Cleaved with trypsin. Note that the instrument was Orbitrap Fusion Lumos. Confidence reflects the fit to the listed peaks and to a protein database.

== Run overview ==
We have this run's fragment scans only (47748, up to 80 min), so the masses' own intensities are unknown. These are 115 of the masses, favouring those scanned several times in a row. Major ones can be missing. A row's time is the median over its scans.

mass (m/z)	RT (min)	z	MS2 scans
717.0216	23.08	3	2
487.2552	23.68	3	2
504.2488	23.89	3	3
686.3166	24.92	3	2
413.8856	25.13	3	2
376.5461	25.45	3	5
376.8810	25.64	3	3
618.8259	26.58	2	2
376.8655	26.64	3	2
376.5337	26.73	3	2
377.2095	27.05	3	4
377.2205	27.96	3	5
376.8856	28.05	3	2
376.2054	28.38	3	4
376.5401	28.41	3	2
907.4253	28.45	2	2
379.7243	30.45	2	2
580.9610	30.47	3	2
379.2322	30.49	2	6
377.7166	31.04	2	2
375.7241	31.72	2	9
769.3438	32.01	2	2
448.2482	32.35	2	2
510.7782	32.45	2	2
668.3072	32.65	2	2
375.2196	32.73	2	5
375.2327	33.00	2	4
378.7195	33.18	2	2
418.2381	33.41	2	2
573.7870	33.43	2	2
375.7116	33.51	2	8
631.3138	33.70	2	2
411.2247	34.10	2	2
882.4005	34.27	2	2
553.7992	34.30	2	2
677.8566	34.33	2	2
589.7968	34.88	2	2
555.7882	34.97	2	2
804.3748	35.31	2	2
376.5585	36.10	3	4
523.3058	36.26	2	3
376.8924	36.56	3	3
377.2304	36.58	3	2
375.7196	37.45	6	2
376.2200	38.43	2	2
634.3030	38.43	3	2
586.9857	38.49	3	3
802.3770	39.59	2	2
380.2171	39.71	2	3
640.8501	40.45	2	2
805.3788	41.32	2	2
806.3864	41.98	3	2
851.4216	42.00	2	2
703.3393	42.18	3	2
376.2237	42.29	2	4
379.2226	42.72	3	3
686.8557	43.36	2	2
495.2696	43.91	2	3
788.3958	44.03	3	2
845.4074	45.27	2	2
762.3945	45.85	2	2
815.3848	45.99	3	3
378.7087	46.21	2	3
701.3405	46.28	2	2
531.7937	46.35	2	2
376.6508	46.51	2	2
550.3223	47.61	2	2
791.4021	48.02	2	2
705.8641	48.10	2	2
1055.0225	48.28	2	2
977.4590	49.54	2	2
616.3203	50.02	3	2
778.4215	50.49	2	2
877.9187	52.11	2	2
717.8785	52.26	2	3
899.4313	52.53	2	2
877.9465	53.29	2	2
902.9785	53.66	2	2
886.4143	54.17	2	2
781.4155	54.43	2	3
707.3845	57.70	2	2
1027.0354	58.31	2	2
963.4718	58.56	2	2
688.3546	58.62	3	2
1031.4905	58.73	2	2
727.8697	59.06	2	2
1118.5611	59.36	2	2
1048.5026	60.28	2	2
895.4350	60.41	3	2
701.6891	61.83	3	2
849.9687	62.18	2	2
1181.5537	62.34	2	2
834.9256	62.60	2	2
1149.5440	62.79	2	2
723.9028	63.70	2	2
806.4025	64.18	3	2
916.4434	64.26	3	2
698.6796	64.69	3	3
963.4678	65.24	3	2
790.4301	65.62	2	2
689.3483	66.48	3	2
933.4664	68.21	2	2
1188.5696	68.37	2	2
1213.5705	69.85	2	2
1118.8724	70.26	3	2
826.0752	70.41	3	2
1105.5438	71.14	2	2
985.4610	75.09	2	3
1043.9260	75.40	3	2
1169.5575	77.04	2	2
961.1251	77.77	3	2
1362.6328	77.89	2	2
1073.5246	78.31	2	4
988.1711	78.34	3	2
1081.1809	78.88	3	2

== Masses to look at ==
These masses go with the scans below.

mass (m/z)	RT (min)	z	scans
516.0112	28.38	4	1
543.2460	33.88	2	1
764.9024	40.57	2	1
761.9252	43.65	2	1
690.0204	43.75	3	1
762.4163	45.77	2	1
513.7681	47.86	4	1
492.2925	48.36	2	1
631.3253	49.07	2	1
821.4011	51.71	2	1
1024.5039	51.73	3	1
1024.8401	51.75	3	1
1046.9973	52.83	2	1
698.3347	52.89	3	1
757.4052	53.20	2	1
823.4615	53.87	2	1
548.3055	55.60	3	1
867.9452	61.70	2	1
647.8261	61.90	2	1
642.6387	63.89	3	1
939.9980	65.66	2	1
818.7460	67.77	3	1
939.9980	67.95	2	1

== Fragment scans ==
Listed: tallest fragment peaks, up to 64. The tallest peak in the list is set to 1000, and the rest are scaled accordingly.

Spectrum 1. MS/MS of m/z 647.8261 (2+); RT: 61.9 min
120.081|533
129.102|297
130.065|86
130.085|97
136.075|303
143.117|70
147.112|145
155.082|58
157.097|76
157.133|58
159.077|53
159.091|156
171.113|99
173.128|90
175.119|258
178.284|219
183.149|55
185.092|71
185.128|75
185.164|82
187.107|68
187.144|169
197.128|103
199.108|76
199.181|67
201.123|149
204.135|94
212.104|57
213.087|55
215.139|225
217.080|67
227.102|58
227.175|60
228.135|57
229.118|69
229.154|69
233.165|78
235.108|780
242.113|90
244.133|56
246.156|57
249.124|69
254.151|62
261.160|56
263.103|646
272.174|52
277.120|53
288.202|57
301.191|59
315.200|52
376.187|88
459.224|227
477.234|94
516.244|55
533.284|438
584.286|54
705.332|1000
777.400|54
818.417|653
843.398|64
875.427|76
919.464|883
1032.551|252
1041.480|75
Interpreted peaks: y1 +R at 175.12 | y2 +A at 246.16 | y4 +WT at 533.28 | y6 +GD at 705.33 | y7 +I at 818.42 | y8 +T at 919.46 | y9 +L at 1032.55 | b2 +N(+0.98)F at 263.10 | b3 +L at 376.19 | b4 +T at 477.23 | b4-H2O at 459.22 | a2 at 235.11 | internal IG-CO at 143.12 | internal IG at 171.11 | internal LT-CO at 187.14 | internal LT-H2O at 197.13 | internal LT at 215.14 | internal FL-CO at 233.17 | internal FL at 261.16 | imm(F) at 120.08 | imm(W) at 159.09
Match: N(+0.98)FLTIGDWTAR, probability 0.98

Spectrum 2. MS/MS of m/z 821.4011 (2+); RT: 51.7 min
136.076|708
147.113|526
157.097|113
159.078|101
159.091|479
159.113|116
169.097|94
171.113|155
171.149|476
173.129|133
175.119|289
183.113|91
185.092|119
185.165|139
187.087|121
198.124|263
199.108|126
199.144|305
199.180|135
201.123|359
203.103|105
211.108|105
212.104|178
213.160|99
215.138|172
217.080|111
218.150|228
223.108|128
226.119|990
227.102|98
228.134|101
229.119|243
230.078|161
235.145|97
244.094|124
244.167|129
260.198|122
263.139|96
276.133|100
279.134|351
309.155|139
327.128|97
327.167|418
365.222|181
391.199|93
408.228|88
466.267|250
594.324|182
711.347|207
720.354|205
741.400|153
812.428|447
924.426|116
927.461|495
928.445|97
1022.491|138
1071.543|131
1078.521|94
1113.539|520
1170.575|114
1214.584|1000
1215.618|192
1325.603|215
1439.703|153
Interpreted peaks: y1 +K at 147.11 | y2 +A at 218.15 | y3 +F at 365.22 | y4 +T at 466.27 | y5 +Q at 594.32 | y6 +F at 741.40 | y7 +A at 812.43 | y8 +N(+0.98) at 927.46 | y9 +W at 1113.54 | y10 +T at 1214.58 | y12 +PQ at 1439.70 | y12 2+ at 720.35 | b2 +TT at 203.10 | y2-NH3 at 201.12 | y11-NH3 at 1325.60 | y12-H2O 2+ at 711.35 | b2-H2O at 185.09 | internal TP-CO at 171.11 | internal PQ-CO at 198.12 | internal TP at 199.11 | internal PQ at 226.12 | internal FQ at 276.13 | internal TPQ-H2O at 309.16 | internal TPQ at 327.17 | imm(W) at 159.09
Match: TTPQTWN(+0.98)AFQTFAK, probability 0.99

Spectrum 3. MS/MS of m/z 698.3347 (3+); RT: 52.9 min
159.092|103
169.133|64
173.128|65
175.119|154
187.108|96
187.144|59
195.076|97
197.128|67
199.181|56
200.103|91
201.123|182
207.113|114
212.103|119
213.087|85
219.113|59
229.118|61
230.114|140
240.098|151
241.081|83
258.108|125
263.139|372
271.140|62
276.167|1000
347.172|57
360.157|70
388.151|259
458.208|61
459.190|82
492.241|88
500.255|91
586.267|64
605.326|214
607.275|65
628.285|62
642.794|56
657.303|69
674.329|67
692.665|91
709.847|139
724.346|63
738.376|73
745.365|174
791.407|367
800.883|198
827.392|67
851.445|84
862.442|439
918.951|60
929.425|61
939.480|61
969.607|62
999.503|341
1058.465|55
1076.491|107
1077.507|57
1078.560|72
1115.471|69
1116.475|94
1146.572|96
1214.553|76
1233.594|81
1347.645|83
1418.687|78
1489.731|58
Interpreted peaks: none made
Match: unidentified

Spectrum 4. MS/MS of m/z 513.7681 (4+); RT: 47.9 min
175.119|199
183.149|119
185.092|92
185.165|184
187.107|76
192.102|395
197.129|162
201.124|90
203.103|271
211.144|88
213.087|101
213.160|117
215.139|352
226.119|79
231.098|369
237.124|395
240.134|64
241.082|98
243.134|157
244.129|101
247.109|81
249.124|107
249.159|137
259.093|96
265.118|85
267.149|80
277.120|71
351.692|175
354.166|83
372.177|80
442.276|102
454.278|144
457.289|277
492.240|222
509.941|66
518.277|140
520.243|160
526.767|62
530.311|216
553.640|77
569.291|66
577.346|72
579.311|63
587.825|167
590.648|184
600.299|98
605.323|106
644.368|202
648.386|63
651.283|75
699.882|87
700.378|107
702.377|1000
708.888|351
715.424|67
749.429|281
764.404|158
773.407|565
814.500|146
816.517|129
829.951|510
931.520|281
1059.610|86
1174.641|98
Interpreted peaks: y1 +R at 175.12 | y3 +WM at 492.24 | y4 +L at 605.32 | y5 +P at 702.38 | y5 2+ at 351.69 | y7 +TK at 931.52 | y8 +K at 1059.61 | y8 2+ at 530.31 | y9 +N(+0.98) at 1174.64 | y9 2+ at 587.83 | y10 2+ +L at 644.37 | y11 2+ +E at 708.89 | y12 2+ +E at 773.41 | y13 2+ +L at 829.95 | y13 3+ at 553.64 | b2 +YT at 265.12 | y9-NH3 2+ at 579.31 | y11-H2O 2+ at 699.88 | y11-NH3 2+ at 700.38 | y12-H2O 2+ at 764.40 | b2-H2O at 247.11 | a2 at 237.12 | internal PL-CO at 183.15 | internal TE-CO at 203.10 | internal PL at 211.14 | internal TE-H2O at 213.09 | internal EL-CO at 215.14 | internal TE at 231.10 | internal EE-H2O at 241.08 | internal EL at 243.13 | internal N(+0.98)K at 244.13 | internal EE at 259.09 | internal ELE-H2O at 354.17 | internal ELE at 372.18
Match: YTELEELN(+0.98)KTKPLWMR, probability 0.99

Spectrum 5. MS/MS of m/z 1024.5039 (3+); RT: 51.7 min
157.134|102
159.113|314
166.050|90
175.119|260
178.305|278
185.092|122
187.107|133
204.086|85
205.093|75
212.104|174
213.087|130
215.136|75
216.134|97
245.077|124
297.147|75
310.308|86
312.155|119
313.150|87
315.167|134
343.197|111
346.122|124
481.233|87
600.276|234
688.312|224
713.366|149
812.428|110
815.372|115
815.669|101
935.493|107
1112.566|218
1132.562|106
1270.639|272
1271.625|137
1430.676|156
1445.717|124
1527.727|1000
Interpreted peaks: y1 +R at 175.12 | y4 +YFD at 600.28 | y5 +I at 713.37 | y6 +V at 812.43 | y10 at 1112.57 | y12 +GT at 1270.64 | y13 +C(+57.02) at 1430.68 | y14 +P at 1527.73 | b2 +SV at 187.11 | b3 +Q at 315.17 | b13 at 1445.72 | a2 at 159.11 | internal TL at 215.14 | internal DE at 245.08 | internal N(+0.98)VP at 312.16 | internal TLQ at 343.20 | internal TDE at 346.12
Match: SVQTTLQTDEVKN(+0.98)VPC(+57.02)GTSGGVVIYFDR, probability 0.65; alternatively SVQTTLQ(+0.98)TDEVKNVPC(+57.02)GTSGGVVIYFDR, probability 0.20

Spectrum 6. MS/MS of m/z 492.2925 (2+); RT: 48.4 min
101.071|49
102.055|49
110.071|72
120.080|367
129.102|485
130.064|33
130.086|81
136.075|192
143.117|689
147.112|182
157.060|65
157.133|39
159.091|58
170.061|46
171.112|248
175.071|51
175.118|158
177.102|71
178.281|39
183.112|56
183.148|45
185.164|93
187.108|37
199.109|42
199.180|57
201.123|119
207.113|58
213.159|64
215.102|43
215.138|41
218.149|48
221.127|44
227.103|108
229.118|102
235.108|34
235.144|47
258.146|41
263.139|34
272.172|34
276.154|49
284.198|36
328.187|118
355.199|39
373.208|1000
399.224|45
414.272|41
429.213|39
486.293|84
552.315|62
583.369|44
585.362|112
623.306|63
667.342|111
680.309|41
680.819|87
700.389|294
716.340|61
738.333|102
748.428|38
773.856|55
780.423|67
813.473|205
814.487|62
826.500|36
Interpreted peaks: y1 +K at 147.11 | y2 +E at 276.15 | y3 +P at 373.21 | y4 +I at 486.29 | y5 +V at 585.36 | y6 +D at 700.39 | y7 +L at 813.47 | b2 +GL at 171.11 | b3 +L at 284.20 | b4 +D at 399.22 | y1-H2O at 129.10 | y1-NH3 at 130.09 | y2-H2O at 258.15 | y3-H2O at 355.20 | a2 at 143.12 | internal VI-CO at 185.16 | internal DV-CO at 187.11 | internal PE-CO at 199.11 | internal LD-CO at 201.12 | internal VI at 213.16 | internal DV at 215.10 | internal PE at 227.10 | internal LD at 229.12 | internal LDV at 328.19 | imm(E) at 102.06
Match: GLLDVIPEK, probability 0.99

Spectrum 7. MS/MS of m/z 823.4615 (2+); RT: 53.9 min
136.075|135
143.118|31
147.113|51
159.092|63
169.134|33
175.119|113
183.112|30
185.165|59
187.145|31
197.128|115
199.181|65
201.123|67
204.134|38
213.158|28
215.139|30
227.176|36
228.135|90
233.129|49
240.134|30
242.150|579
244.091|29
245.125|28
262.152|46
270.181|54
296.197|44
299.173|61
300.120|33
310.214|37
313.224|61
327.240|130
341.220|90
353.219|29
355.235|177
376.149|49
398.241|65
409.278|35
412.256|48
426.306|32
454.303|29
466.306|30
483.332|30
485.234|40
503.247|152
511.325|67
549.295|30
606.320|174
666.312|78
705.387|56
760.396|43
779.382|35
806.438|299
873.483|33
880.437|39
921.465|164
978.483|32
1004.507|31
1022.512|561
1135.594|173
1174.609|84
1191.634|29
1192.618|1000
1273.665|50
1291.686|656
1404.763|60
Interpreted peaks: y1 +R at 175.12 | y2 +S at 262.15 | y5 +SSI at 549.30 | y6 +G at 606.32 | y7 +V at 705.39 | y8 +T at 806.44 | y9 +N(+0.98) at 921.47 | y10 +T at 1022.51 | y11 +I at 1135.59 | y12 +G at 1192.62 | y13 +V at 1291.69 | y14 +I at 1404.76 | b3 +GAL at 242.15 | b4 +I at 355.24 | b5 +V at 454.30 | b6 +G at 511.33 | y2-NH3 at 245.13 | y10-H2O at 1004.51 | y10-NH3 2+ at 503.25 | y12-H2O at 1174.61 | y13-H2O at 1273.67 | a4 at 327.24 | a5 at 426.31 | a6 at 483.33 | internal TV-H2O at 183.11 | internal IV-CO at 185.17 | internal IT-CO at 187.15 | internal IT-H2O at 197.13 | internal LI-CO at 199.18 | internal TV at 201.12 | internal IV at 213.16 | internal IT at 215.14 | internal LI at 227.18 | internal IVG at 270.18
Match: GALIVGITN(+0.98)TVGSSISR, probability 0.99

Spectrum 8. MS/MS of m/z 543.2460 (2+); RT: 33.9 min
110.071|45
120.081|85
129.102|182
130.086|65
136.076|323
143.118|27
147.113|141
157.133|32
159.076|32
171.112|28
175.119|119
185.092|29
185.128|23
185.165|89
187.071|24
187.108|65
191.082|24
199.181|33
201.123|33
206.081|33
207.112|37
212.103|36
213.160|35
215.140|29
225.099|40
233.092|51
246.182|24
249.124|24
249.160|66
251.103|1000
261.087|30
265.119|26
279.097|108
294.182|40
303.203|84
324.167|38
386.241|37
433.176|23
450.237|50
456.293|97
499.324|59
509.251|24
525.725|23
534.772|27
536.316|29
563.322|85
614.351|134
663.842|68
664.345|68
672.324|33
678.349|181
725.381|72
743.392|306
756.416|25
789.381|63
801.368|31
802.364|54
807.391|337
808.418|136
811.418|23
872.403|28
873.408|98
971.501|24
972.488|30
Interpreted peaks: y1 +K at 147.11 | y2 +V at 246.18 | y3 +G at 303.20 | y4 +M(+15.99) at 450.24 | y5 +L at 563.32 | y6 +D at 678.35 | y7 +E at 807.39 | b2 +DY at 279.10 | y1-H2O at 129.10 | y1-NH3 at 130.09 | y4-CH4SO at 386.24 | y5-CH4SO at 499.32 | y6-CH4SO at 614.35 | y7-CH4SO at 743.39 | y7-H2O at 789.38 | b2-H2O at 261.09 | a2 at 251.10 | internal DLM(+15.99)G at 433.18 | imm(Y) at 136.08
Match: DYEDLM(+15.99)GVK, probability 0.99

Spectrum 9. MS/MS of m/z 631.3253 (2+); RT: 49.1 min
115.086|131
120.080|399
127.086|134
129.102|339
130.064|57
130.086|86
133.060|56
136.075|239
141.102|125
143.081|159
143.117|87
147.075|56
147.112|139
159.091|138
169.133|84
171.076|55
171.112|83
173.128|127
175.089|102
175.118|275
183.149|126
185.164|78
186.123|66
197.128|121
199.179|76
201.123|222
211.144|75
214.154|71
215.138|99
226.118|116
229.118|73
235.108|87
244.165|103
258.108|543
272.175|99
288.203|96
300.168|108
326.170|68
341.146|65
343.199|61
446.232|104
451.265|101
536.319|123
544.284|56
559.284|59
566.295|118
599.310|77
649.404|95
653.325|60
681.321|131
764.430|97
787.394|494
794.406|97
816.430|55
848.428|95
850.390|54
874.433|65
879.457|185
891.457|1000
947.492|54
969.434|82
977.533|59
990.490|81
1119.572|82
Interpreted peaks: y1 +R at 175.12 | y2 +I at 288.20 | y3 +Y at 451.27 | y4 +D at 566.30 | y5 +D at 681.32 | y6 +I at 794.41 | y7 +P at 891.46 | y7 2+ at 446.23 | y9 +DL at 1119.57 | b2 +AA at 143.08 | b3 +D at 258.11 | y7-NH3 at 874.43 | a2 at 115.09 | internal DLP at 326.17 | imm(Y) at 136.08
Match: AADLPIDDYIR, probability 0.99

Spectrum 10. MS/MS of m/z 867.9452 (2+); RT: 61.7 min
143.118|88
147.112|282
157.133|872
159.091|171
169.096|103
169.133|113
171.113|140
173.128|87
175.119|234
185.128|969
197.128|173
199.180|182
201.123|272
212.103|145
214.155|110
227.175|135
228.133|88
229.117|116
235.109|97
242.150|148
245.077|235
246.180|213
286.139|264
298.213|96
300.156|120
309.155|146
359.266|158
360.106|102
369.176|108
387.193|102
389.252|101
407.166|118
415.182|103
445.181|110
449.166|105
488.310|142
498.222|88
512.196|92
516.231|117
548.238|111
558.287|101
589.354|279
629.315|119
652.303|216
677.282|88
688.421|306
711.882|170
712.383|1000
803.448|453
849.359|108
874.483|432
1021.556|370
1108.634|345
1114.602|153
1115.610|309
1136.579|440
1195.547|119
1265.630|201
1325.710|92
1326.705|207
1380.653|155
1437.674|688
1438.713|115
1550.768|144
Interpreted peaks: y1 +K at 147.11 | y2 +V at 246.18 | y3 +I at 359.27 | y4 +E at 488.31 | y5 +T at 589.35 | y6 +V at 688.42 | y7 +N(+0.98) at 803.45 | y8 +A at 874.48 | y9 +F at 1021.56 | y10 +D at 1136.58 | y11 +Q(+0.98) at 1265.63 | y12 +D at 1380.65 | y13 +G at 1437.67 | y14 +L at 1550.77 | b2 +AL at 185.13 | b3 +L at 298.21 | a2 at 157.13 | internal LG-CO at 143.12 | internal LG at 171.11 | internal VT-CO at 173.13 | internal LL-CO at 199.18 | internal VT at 201.12 | internal LL at 227.18 | internal DQ(+0.98) at 245.08 | internal LGD at 286.14 | internal DQ(+0.98)D at 360.11 | internal LGDQ(+0.98) at 415.18 | internal DFAN(+0.98) at 449.17
Match: ALLGDQ(+0.98)DFAN(+0.98)VTEIVK, probability 0.99

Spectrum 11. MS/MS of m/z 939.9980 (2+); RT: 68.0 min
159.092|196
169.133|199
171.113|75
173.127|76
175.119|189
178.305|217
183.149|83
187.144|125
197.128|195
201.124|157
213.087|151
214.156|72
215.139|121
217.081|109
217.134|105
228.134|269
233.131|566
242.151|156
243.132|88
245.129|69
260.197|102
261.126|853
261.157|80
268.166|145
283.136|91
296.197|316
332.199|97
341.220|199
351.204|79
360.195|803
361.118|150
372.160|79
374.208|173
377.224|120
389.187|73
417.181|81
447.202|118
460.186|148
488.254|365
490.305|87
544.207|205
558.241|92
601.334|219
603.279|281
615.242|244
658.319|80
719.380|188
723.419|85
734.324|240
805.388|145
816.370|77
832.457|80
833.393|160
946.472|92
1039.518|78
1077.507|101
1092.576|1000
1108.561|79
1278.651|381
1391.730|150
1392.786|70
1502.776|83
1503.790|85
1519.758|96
Interpreted peaks: none made
Match: no confident match

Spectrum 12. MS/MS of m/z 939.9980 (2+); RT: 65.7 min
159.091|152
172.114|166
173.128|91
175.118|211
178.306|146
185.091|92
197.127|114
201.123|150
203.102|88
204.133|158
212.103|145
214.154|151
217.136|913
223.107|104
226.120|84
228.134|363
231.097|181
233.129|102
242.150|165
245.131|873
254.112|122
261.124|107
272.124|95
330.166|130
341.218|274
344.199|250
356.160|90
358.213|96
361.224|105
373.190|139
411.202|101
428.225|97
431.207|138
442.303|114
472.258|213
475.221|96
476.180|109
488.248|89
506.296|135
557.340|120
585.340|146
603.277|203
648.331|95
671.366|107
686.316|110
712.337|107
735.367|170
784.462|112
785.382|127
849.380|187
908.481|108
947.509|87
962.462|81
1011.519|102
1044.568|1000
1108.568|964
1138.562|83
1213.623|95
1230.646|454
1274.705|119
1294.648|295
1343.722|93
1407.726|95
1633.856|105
Interpreted peaks: none made
Match: no confident match

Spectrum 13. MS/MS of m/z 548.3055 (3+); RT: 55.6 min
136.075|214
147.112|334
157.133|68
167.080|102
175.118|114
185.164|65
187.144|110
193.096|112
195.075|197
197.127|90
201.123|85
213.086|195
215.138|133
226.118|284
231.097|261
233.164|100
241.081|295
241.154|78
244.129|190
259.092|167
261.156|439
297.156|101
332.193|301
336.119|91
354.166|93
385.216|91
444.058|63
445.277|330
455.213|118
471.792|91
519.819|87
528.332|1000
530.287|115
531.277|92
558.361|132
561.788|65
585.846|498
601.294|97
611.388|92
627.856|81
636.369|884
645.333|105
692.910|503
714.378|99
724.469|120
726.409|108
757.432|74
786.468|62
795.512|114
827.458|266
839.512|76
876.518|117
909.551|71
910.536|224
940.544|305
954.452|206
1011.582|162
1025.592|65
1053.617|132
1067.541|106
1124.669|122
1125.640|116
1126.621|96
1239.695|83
Interpreted peaks: y1 +K at 147.11 | y2 +N at 261.16 | y3 +A at 332.19 | y4 +L at 445.28 | y5 +I at 558.36 | y7 +DL at 786.47 | y9 2+ +VR(+14.02) at 528.33 | y10 2+ +D at 585.85 | y11 2+ +T at 636.37 | y12 2+ +L at 692.91 | y13 2+ +E at 757.43 | b2 +EE at 259.09 | y2-NH3 at 244.13 | y9-NH3 2+ at 519.82 | y11-NH3 2+ at 627.86 | b2-H2O at 241.08 | b3-H2O at 354.17 | b4-H2O at 455.21 | b8-H2O at 954.45 | b9-H2O at 1067.54 | a2 at 231.10 | internal LT-CO at 187.14 | internal LT-H2O at 197.13 | internal LT at 215.14
Match: EELTDVR(+14.02)DLILANK, probability 0.50; alternatively EELTDVRD(+14.02)LILANK, probability 0.15; alternatively EELTD(+14.02)VRDLILANK, probability 0.15
Too few site-determining ions to place the modification firmly.

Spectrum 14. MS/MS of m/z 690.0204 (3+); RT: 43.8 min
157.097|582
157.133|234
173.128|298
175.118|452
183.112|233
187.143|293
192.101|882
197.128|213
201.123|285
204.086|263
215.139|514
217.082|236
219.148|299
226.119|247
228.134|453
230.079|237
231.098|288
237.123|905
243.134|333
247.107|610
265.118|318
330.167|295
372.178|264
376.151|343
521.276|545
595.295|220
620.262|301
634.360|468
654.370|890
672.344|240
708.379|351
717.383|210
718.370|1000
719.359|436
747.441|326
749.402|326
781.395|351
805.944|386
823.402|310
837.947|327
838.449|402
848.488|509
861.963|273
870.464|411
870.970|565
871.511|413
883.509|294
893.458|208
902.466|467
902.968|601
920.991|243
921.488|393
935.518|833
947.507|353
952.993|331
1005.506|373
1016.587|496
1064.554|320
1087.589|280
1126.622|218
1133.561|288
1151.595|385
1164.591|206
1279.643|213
Compared with scan 4, this peptide measures about 16.00 Da heavier. The peaks in common include scan 4's b2 and y1. Shifted by that mass, divided by the ion's charge: that scan's y5 to 718.37, y7 to 947.51, y13 2+ to 837.95.
Interpreted peaks: y1 +R at 175.12 | y5 at 718.37 | y7 +TK at 947.51 | y13 2+ at 837.95 | y14 2+ +E at 902.47 | y15 2+ +T at 952.99 | b2 +YT at 265.12 | y5-CH4SO at 654.37 | y7-CH4SO at 883.51 | y13-CH4SO 2+ at 805.94 | y14-CH4SO 2+ at 870.46 | y14-H2O 2+ at 893.46 | y15-CH4SO 2+ at 920.99 | b2-H2O at 247.11 | b3-H2O at 376.15 | a2 at 237.12 | internal ELE at 372.18 | y13 2+ isotope at 838.45 | y14-CH4SO 2+ isotope at 870.97 | y14 2+ isotope at 902.97 | y15-CH4SO 2+ isotope at 921.49
Match: YTELEELN(+0.98)KTKPLWM(+15.99)R, probability 0.75

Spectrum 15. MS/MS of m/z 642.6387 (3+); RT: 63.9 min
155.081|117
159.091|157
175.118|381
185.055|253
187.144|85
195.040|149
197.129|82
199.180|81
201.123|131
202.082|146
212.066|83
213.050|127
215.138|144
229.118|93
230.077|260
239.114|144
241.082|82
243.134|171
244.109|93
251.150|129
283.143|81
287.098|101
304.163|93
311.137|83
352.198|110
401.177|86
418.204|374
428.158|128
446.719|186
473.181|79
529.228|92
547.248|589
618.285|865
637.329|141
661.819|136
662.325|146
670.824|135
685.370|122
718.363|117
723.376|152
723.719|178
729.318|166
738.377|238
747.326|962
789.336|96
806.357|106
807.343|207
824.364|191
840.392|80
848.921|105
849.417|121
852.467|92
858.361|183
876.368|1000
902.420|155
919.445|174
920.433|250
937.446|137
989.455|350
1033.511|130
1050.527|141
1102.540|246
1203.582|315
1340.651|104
Interpreted peaks: y1 +R at 175.12 | y2 +E at 304.16 | y3 +N at 418.20 | y4 +E at 547.25 | y5 +A at 618.29 | y6 +E at 747.33 | y7 +E at 876.37 | y8 +L at 989.46 | y9 +L at 1102.54 | y10 +T at 1203.58 | y11 +H at 1340.65 | y11 2+ at 670.82 | y14 2+ +GWI at 848.92 | b2 +DN at 230.08 | b3 +G at 287.10 | b4 +W at 473.18 | b7 +IHT at 824.36 | b8 +L at 937.45 | b9 +L at 1050.53 | y3-NH3 at 401.18 | y4-H2O at 529.23 | y6-H2O at 729.32 | y7-H2O at 858.36 | y11-H2O 2+ at 661.82 | y12-H2O 2+ at 718.36 | y14-NH3 2+ at 840.39 | b2-H2O at 212.07 | b2-NH3 at 213.05 | b7-H2O at 806.36 | b7-NH3 at 807.34 | b8-H2O at 919.45 | b8-NH3 at 920.43 | b9-NH3 at 1033.51 | a2 at 202.08 | internal TL-CO at 187.14 | internal TL-H2O at 197.13 | internal TL at 215.14 | internal HT at 239.11 | internal LE at 243.13 | internal GW at 244.11 | internal IH at 251.15 | internal IHT at 352.20 | imm(W) at 159.09 | y11-H2O 2+ isotope at 662.33 | y14 2+ isotope at 849.42
Match: DNGWIHTLLEEAENER, probability 0.99

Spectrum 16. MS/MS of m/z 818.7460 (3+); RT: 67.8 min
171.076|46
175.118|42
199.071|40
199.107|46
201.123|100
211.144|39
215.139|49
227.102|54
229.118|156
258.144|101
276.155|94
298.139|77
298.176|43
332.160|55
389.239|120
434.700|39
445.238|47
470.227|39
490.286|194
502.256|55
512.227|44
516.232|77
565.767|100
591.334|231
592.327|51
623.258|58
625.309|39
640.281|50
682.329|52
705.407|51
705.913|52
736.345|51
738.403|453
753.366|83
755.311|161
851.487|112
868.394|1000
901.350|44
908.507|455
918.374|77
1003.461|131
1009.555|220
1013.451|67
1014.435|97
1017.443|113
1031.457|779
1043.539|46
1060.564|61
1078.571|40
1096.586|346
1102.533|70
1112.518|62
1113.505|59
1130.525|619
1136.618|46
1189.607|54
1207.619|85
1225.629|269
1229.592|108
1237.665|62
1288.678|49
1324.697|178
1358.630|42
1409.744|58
Interpreted peaks: y1 +R at 175.12 | y8 at 1017.44 | y9 +L at 1130.53 | y9 2+ at 565.77 | b2 +SI at 201.12 | b3 +P at 298.18 | b12 at 1324.70 | y9-H2O at 1112.52 | y9-NH3 at 1113.51
Match: SIPELDQ(+0.98)ILDAKLSEVQDHM(+15.99)R, probability 0.25; alternatively SIPELDQILDAKLSEVQDHM(+15.99)R as its M+1 isotope, probability 0.10
The extra dalton could be deamidation or an isotope peak.

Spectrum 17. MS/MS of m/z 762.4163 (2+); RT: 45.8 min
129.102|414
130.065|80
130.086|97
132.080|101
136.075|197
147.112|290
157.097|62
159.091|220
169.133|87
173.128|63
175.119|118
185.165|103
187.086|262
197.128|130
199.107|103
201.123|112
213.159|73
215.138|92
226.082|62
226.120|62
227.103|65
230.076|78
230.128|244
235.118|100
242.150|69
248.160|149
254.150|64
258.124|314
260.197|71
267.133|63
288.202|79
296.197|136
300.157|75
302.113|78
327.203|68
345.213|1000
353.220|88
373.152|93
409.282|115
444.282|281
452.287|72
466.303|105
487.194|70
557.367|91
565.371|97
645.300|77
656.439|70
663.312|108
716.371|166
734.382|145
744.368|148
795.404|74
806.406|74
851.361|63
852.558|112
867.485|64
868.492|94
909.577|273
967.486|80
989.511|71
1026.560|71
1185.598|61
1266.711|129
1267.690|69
Interpreted peaks: y1 +K at 147.11 | y2 +T at 248.16 | y3 +P at 345.21 | y4 +V at 444.28 | y5 +I at 557.37 | y6 +V at 656.44 | y8 +PV at 852.56 | y9 +G at 909.58 | y12 +N(+0.98)NQ at 1266.71 | b2 +AW at 258.12 | b3 +N(+0.98) at 373.15 | b4 +N at 487.19 | y1-H2O at 129.10 | y1-NH3 at 130.09 | y3-H2O at 327.20 | b8-NH3 at 851.36 | a2 at 230.13 | internal PV-CO at 169.13 | internal VI-CO at 185.17 | internal PV at 197.13 | internal PT at 199.11 | internal VI at 213.16 | internal N(+0.98)N at 230.08 | internal GPV at 254.15 | internal PVV at 296.20 | internal WN(+0.98) at 302.11 | internal GPVV at 353.22 | internal PVVI at 409.28 | imm(W) at 159.09
Match: AWN(+0.98)NQGPVVIVPTK, probability 0.90; alternatively AWNN(+0.98)QGPVVIVPTK, probability 0.10
Too few site-determining ions to place the modification firmly.

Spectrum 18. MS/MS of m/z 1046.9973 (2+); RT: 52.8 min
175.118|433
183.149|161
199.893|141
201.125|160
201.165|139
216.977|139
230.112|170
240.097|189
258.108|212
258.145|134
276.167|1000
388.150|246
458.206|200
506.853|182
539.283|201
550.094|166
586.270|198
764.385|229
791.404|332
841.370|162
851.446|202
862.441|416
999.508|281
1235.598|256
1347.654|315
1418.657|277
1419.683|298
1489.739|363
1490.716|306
Interpreted peaks: none made
Match: unknown

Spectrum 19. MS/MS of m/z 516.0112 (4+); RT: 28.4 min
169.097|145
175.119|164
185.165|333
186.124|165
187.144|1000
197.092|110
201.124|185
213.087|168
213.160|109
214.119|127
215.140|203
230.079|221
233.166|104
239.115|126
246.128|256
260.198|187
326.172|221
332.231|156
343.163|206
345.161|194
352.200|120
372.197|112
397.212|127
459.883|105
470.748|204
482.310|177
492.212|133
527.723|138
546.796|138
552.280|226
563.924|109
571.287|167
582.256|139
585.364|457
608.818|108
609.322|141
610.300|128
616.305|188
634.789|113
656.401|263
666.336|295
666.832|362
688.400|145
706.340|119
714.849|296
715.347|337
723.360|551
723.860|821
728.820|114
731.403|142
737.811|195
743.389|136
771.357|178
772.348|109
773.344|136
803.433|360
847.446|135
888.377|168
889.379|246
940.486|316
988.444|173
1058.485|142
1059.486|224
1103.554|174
Interpreted peaks: y2 +IK at 260.20 | y3 2+ +I at 187.14 | y5 +PD at 585.36 | y6 +A at 656.40 | y12 2+ at 546.80 | y15 2+ +HSE at 723.36 | b2 +TI at 215.14 | b3 +H at 352.20 | b13 2+ at 634.79 | y15-NH3 2+ at 714.85 | internal PDI at 326.17 | internal APDI at 397.21 | y15-NH3 2+ isotope at 715.35 | y15 2+ isotope at 723.86
Match: TIHTYHSEGAGGGHAPDIIK, probability 0.90

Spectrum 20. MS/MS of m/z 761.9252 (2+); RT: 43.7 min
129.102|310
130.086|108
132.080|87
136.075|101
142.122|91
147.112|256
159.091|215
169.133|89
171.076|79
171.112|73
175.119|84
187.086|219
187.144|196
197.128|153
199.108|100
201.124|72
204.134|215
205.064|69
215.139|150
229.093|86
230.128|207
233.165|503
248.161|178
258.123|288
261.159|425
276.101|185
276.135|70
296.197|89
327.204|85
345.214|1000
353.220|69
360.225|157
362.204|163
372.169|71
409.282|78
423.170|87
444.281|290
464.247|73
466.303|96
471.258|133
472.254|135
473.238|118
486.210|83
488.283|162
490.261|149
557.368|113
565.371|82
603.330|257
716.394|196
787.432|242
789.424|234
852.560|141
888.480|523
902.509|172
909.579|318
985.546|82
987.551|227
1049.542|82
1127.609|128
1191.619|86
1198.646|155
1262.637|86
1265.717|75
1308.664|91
Relative to scan 17, the neutral mass is about 0.98 Da lighter. Recurring here: that scan's b2, y1, y2, y3, y4, y5, y8 and y9. Shifted by that mass: that scan's b3 to 372.17, b4 to 486.21, y12 to 1265.72.
Interpreted peaks: y1 +K at 147.11 | y2 +T at 248.16 | y3 +P at 345.21 | y4 +V at 444.28 | y5 +I at 557.37 | y8 +PVV at 852.56 | y9 +G at 909.58 | y12 +NNQ at 1265.72 | b2 +AW at 258.12 | b3 +N at 372.17 | b4 +N at 486.21 | y1-H2O at 129.10 | y1-NH3 at 130.09 | y3-H2O at 327.20 | a2 at 230.13 | internal PVV at 296.20 | internal GPVV at 353.22 | internal PVVI at 409.28 | imm(W) at 159.09
Match: AWNNQGPVVIVPTK, probability 0.99

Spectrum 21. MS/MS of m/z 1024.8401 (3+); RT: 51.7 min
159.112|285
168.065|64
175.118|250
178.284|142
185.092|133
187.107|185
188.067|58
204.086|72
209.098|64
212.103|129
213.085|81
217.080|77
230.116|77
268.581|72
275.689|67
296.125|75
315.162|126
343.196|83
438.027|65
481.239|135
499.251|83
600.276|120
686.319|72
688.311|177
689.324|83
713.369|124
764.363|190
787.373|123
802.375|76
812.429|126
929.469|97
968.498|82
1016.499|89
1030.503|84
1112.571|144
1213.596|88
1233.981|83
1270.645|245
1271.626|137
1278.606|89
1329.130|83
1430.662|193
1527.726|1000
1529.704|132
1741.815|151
Interpreted peaks: y1 +R at 175.12 | y4 +YFD at 600.28 | y6 +VI at 812.43 | y10 at 1112.57 | y12 +GT at 1270.65 | y13 +C(+57.02) at 1430.66 | y14 +P at 1527.73 | y14 2+ at 764.36 | y16 +N(+0.98)V at 1741.82 | b2 +SV at 187.11 | b3 +Q at 315.16 | b5-H2O at 499.25 | a2 at 159.11 | internal TD at 217.08 | internal TLQ at 343.20
Match: SVQTTLQTDEVKN(+0.98)VPC(+57.02)GTSGGVVIYFDR as its M+1 isotope, probability 0.70; alternatively SVQTTLQ(+0.98)TDEVKN(+0.98)VPC(+57.02)GTSGGVVIYFDR, probability 0.15
The extra dalton could be deamidation or an isotope peak.

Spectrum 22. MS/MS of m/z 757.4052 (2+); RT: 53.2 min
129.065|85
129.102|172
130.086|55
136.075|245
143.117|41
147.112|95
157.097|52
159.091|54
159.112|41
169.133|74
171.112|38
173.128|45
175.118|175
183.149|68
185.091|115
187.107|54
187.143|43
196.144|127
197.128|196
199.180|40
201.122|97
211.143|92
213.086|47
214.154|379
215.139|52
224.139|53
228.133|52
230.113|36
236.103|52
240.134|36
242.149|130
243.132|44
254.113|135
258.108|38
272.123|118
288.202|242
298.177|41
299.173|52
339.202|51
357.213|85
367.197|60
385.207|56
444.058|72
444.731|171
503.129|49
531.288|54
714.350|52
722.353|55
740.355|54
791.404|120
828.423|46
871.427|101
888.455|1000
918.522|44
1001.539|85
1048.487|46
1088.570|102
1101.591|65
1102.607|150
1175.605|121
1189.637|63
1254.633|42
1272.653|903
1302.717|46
Interpreted peaks: y1 +R at 175.12 | y7 at 791.40 | y8 +P at 888.46 | y8 2+ at 444.73 | y9 +L at 1001.54 | y10 +S at 1088.57 | y11 +S at 1175.61 | y12 +P at 1272.65 | b2 +QI at 242.15 | b3 +P at 339.20 | y8-NH3 at 871.43 | y12-H2O at 1254.63 | b2-H2O at 224.14 | a2 at 214.15 | internal PS-CO at 157.10 | internal SL-CO at 173.13 | internal IP-CO at 183.15 | internal PS at 185.09 | internal SL at 201.12 | internal IP at 211.14 | internal PSS-H2O at 254.11 | internal PSS at 272.12 | internal IPS at 298.18 | internal IPSS at 385.21
Match: QIPSSLPPLFSGDR, probability 0.99

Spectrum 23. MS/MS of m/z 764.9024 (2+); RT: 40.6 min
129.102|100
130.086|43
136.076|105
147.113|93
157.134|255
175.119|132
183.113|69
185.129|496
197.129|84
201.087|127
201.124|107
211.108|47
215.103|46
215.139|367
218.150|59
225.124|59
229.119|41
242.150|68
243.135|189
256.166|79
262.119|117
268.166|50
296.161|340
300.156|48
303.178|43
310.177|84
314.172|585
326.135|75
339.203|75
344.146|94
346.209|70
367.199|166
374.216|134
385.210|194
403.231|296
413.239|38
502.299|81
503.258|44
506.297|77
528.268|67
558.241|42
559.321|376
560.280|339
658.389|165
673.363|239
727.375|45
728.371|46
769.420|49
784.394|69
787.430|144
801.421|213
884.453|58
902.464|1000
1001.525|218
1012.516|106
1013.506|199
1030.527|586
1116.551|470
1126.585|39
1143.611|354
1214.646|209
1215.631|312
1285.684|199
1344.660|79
Interpreted peaks: y1 +K at 147.11 | y2 +A at 218.15 | y4 +GA at 346.21 | y5 +G at 403.23 | y6 +V at 502.30 | y7 +G at 559.32 | y8 +V at 658.39 | y9 +E at 787.43 | y10 +D at 902.46 | y11 +V at 1001.53 | y12 +N(+0.98) at 1116.55 | y13 +V at 1215.63 | y14 +E at 1344.66 | b2 +LA at 185.13 | b3 +E at 314.17 | b4 +V at 413.24 | b5 +N(+0.98) at 528.27 | y1-H2O at 129.10 | y1-NH3 at 130.09 | y2-NH3 at 201.12 | y9-H2O at 769.42 | y9-H2O 2+ at 385.21 | y10-H2O at 884.45 | b3-H2O at 296.16 | a2 at 157.13 | internal AE at 201.09 | internal EV-H2O at 211.11 | internal VN(+0.98) at 215.10 | internal EV at 229.12 | internal VGV at 256.17 | internal AEV at 300.16 | internal EVN(+0.98)-H2O at 326.14 | internal EVN(+0.98) at 344.15
Match: LAEVN(+0.98)VDEVGVGGAAK, probability 0.90

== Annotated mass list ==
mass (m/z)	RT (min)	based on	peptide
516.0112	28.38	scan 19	TIHTYHSEGAGGGHAPDIIK
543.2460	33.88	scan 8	DYEDLM(+15.99)GVK
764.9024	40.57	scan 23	LAEVN(+0.98)VDEVGVGGAAK
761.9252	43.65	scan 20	AWNNQGPVVIVPTK
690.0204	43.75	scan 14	YTELEELN(+0.98)KTKPLWM(+15.99)R (uncertain)
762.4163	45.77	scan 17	AWN(+0.98)NQGPVVIVPTK (site uncertain)
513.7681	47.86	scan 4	YTELEELN(+0.98)KTKPLWMR
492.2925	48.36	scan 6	GLLDVIPEK
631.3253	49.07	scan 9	AADLPIDDYIR
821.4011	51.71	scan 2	TTPQTWN(+0.98)AFQTFAK
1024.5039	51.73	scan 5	SVQTTLQTDEVKN(+0.98)VPC(+57.02)GTSGGVVIYFDR (uncertain)
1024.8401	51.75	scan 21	SVQTTLQTDEVKN(+0.98)VPC(+57.02)GTSGGVVIYFDR as its M+1 isotope (uncertain)
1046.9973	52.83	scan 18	unknown
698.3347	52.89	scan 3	unknown
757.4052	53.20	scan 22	QIPSSLPPLFSGDR
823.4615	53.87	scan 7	GALIVGITN(+0.98)TVGSSISR
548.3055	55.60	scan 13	EELTDVR(+14.02)DLILANK (site uncertain)
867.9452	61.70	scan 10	ALLGDQ(+0.98)DFAN(+0.98)VTEIVK
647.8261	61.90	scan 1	N(+0.98)FLTIGDWTAR
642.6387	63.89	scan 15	DNGWIHTLLEEAENER
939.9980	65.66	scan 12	unknown
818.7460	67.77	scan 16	SIPELDQ(+0.98)ILDAKLSEVQDHM(+15.99)R (only a guess)
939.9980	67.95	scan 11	unknown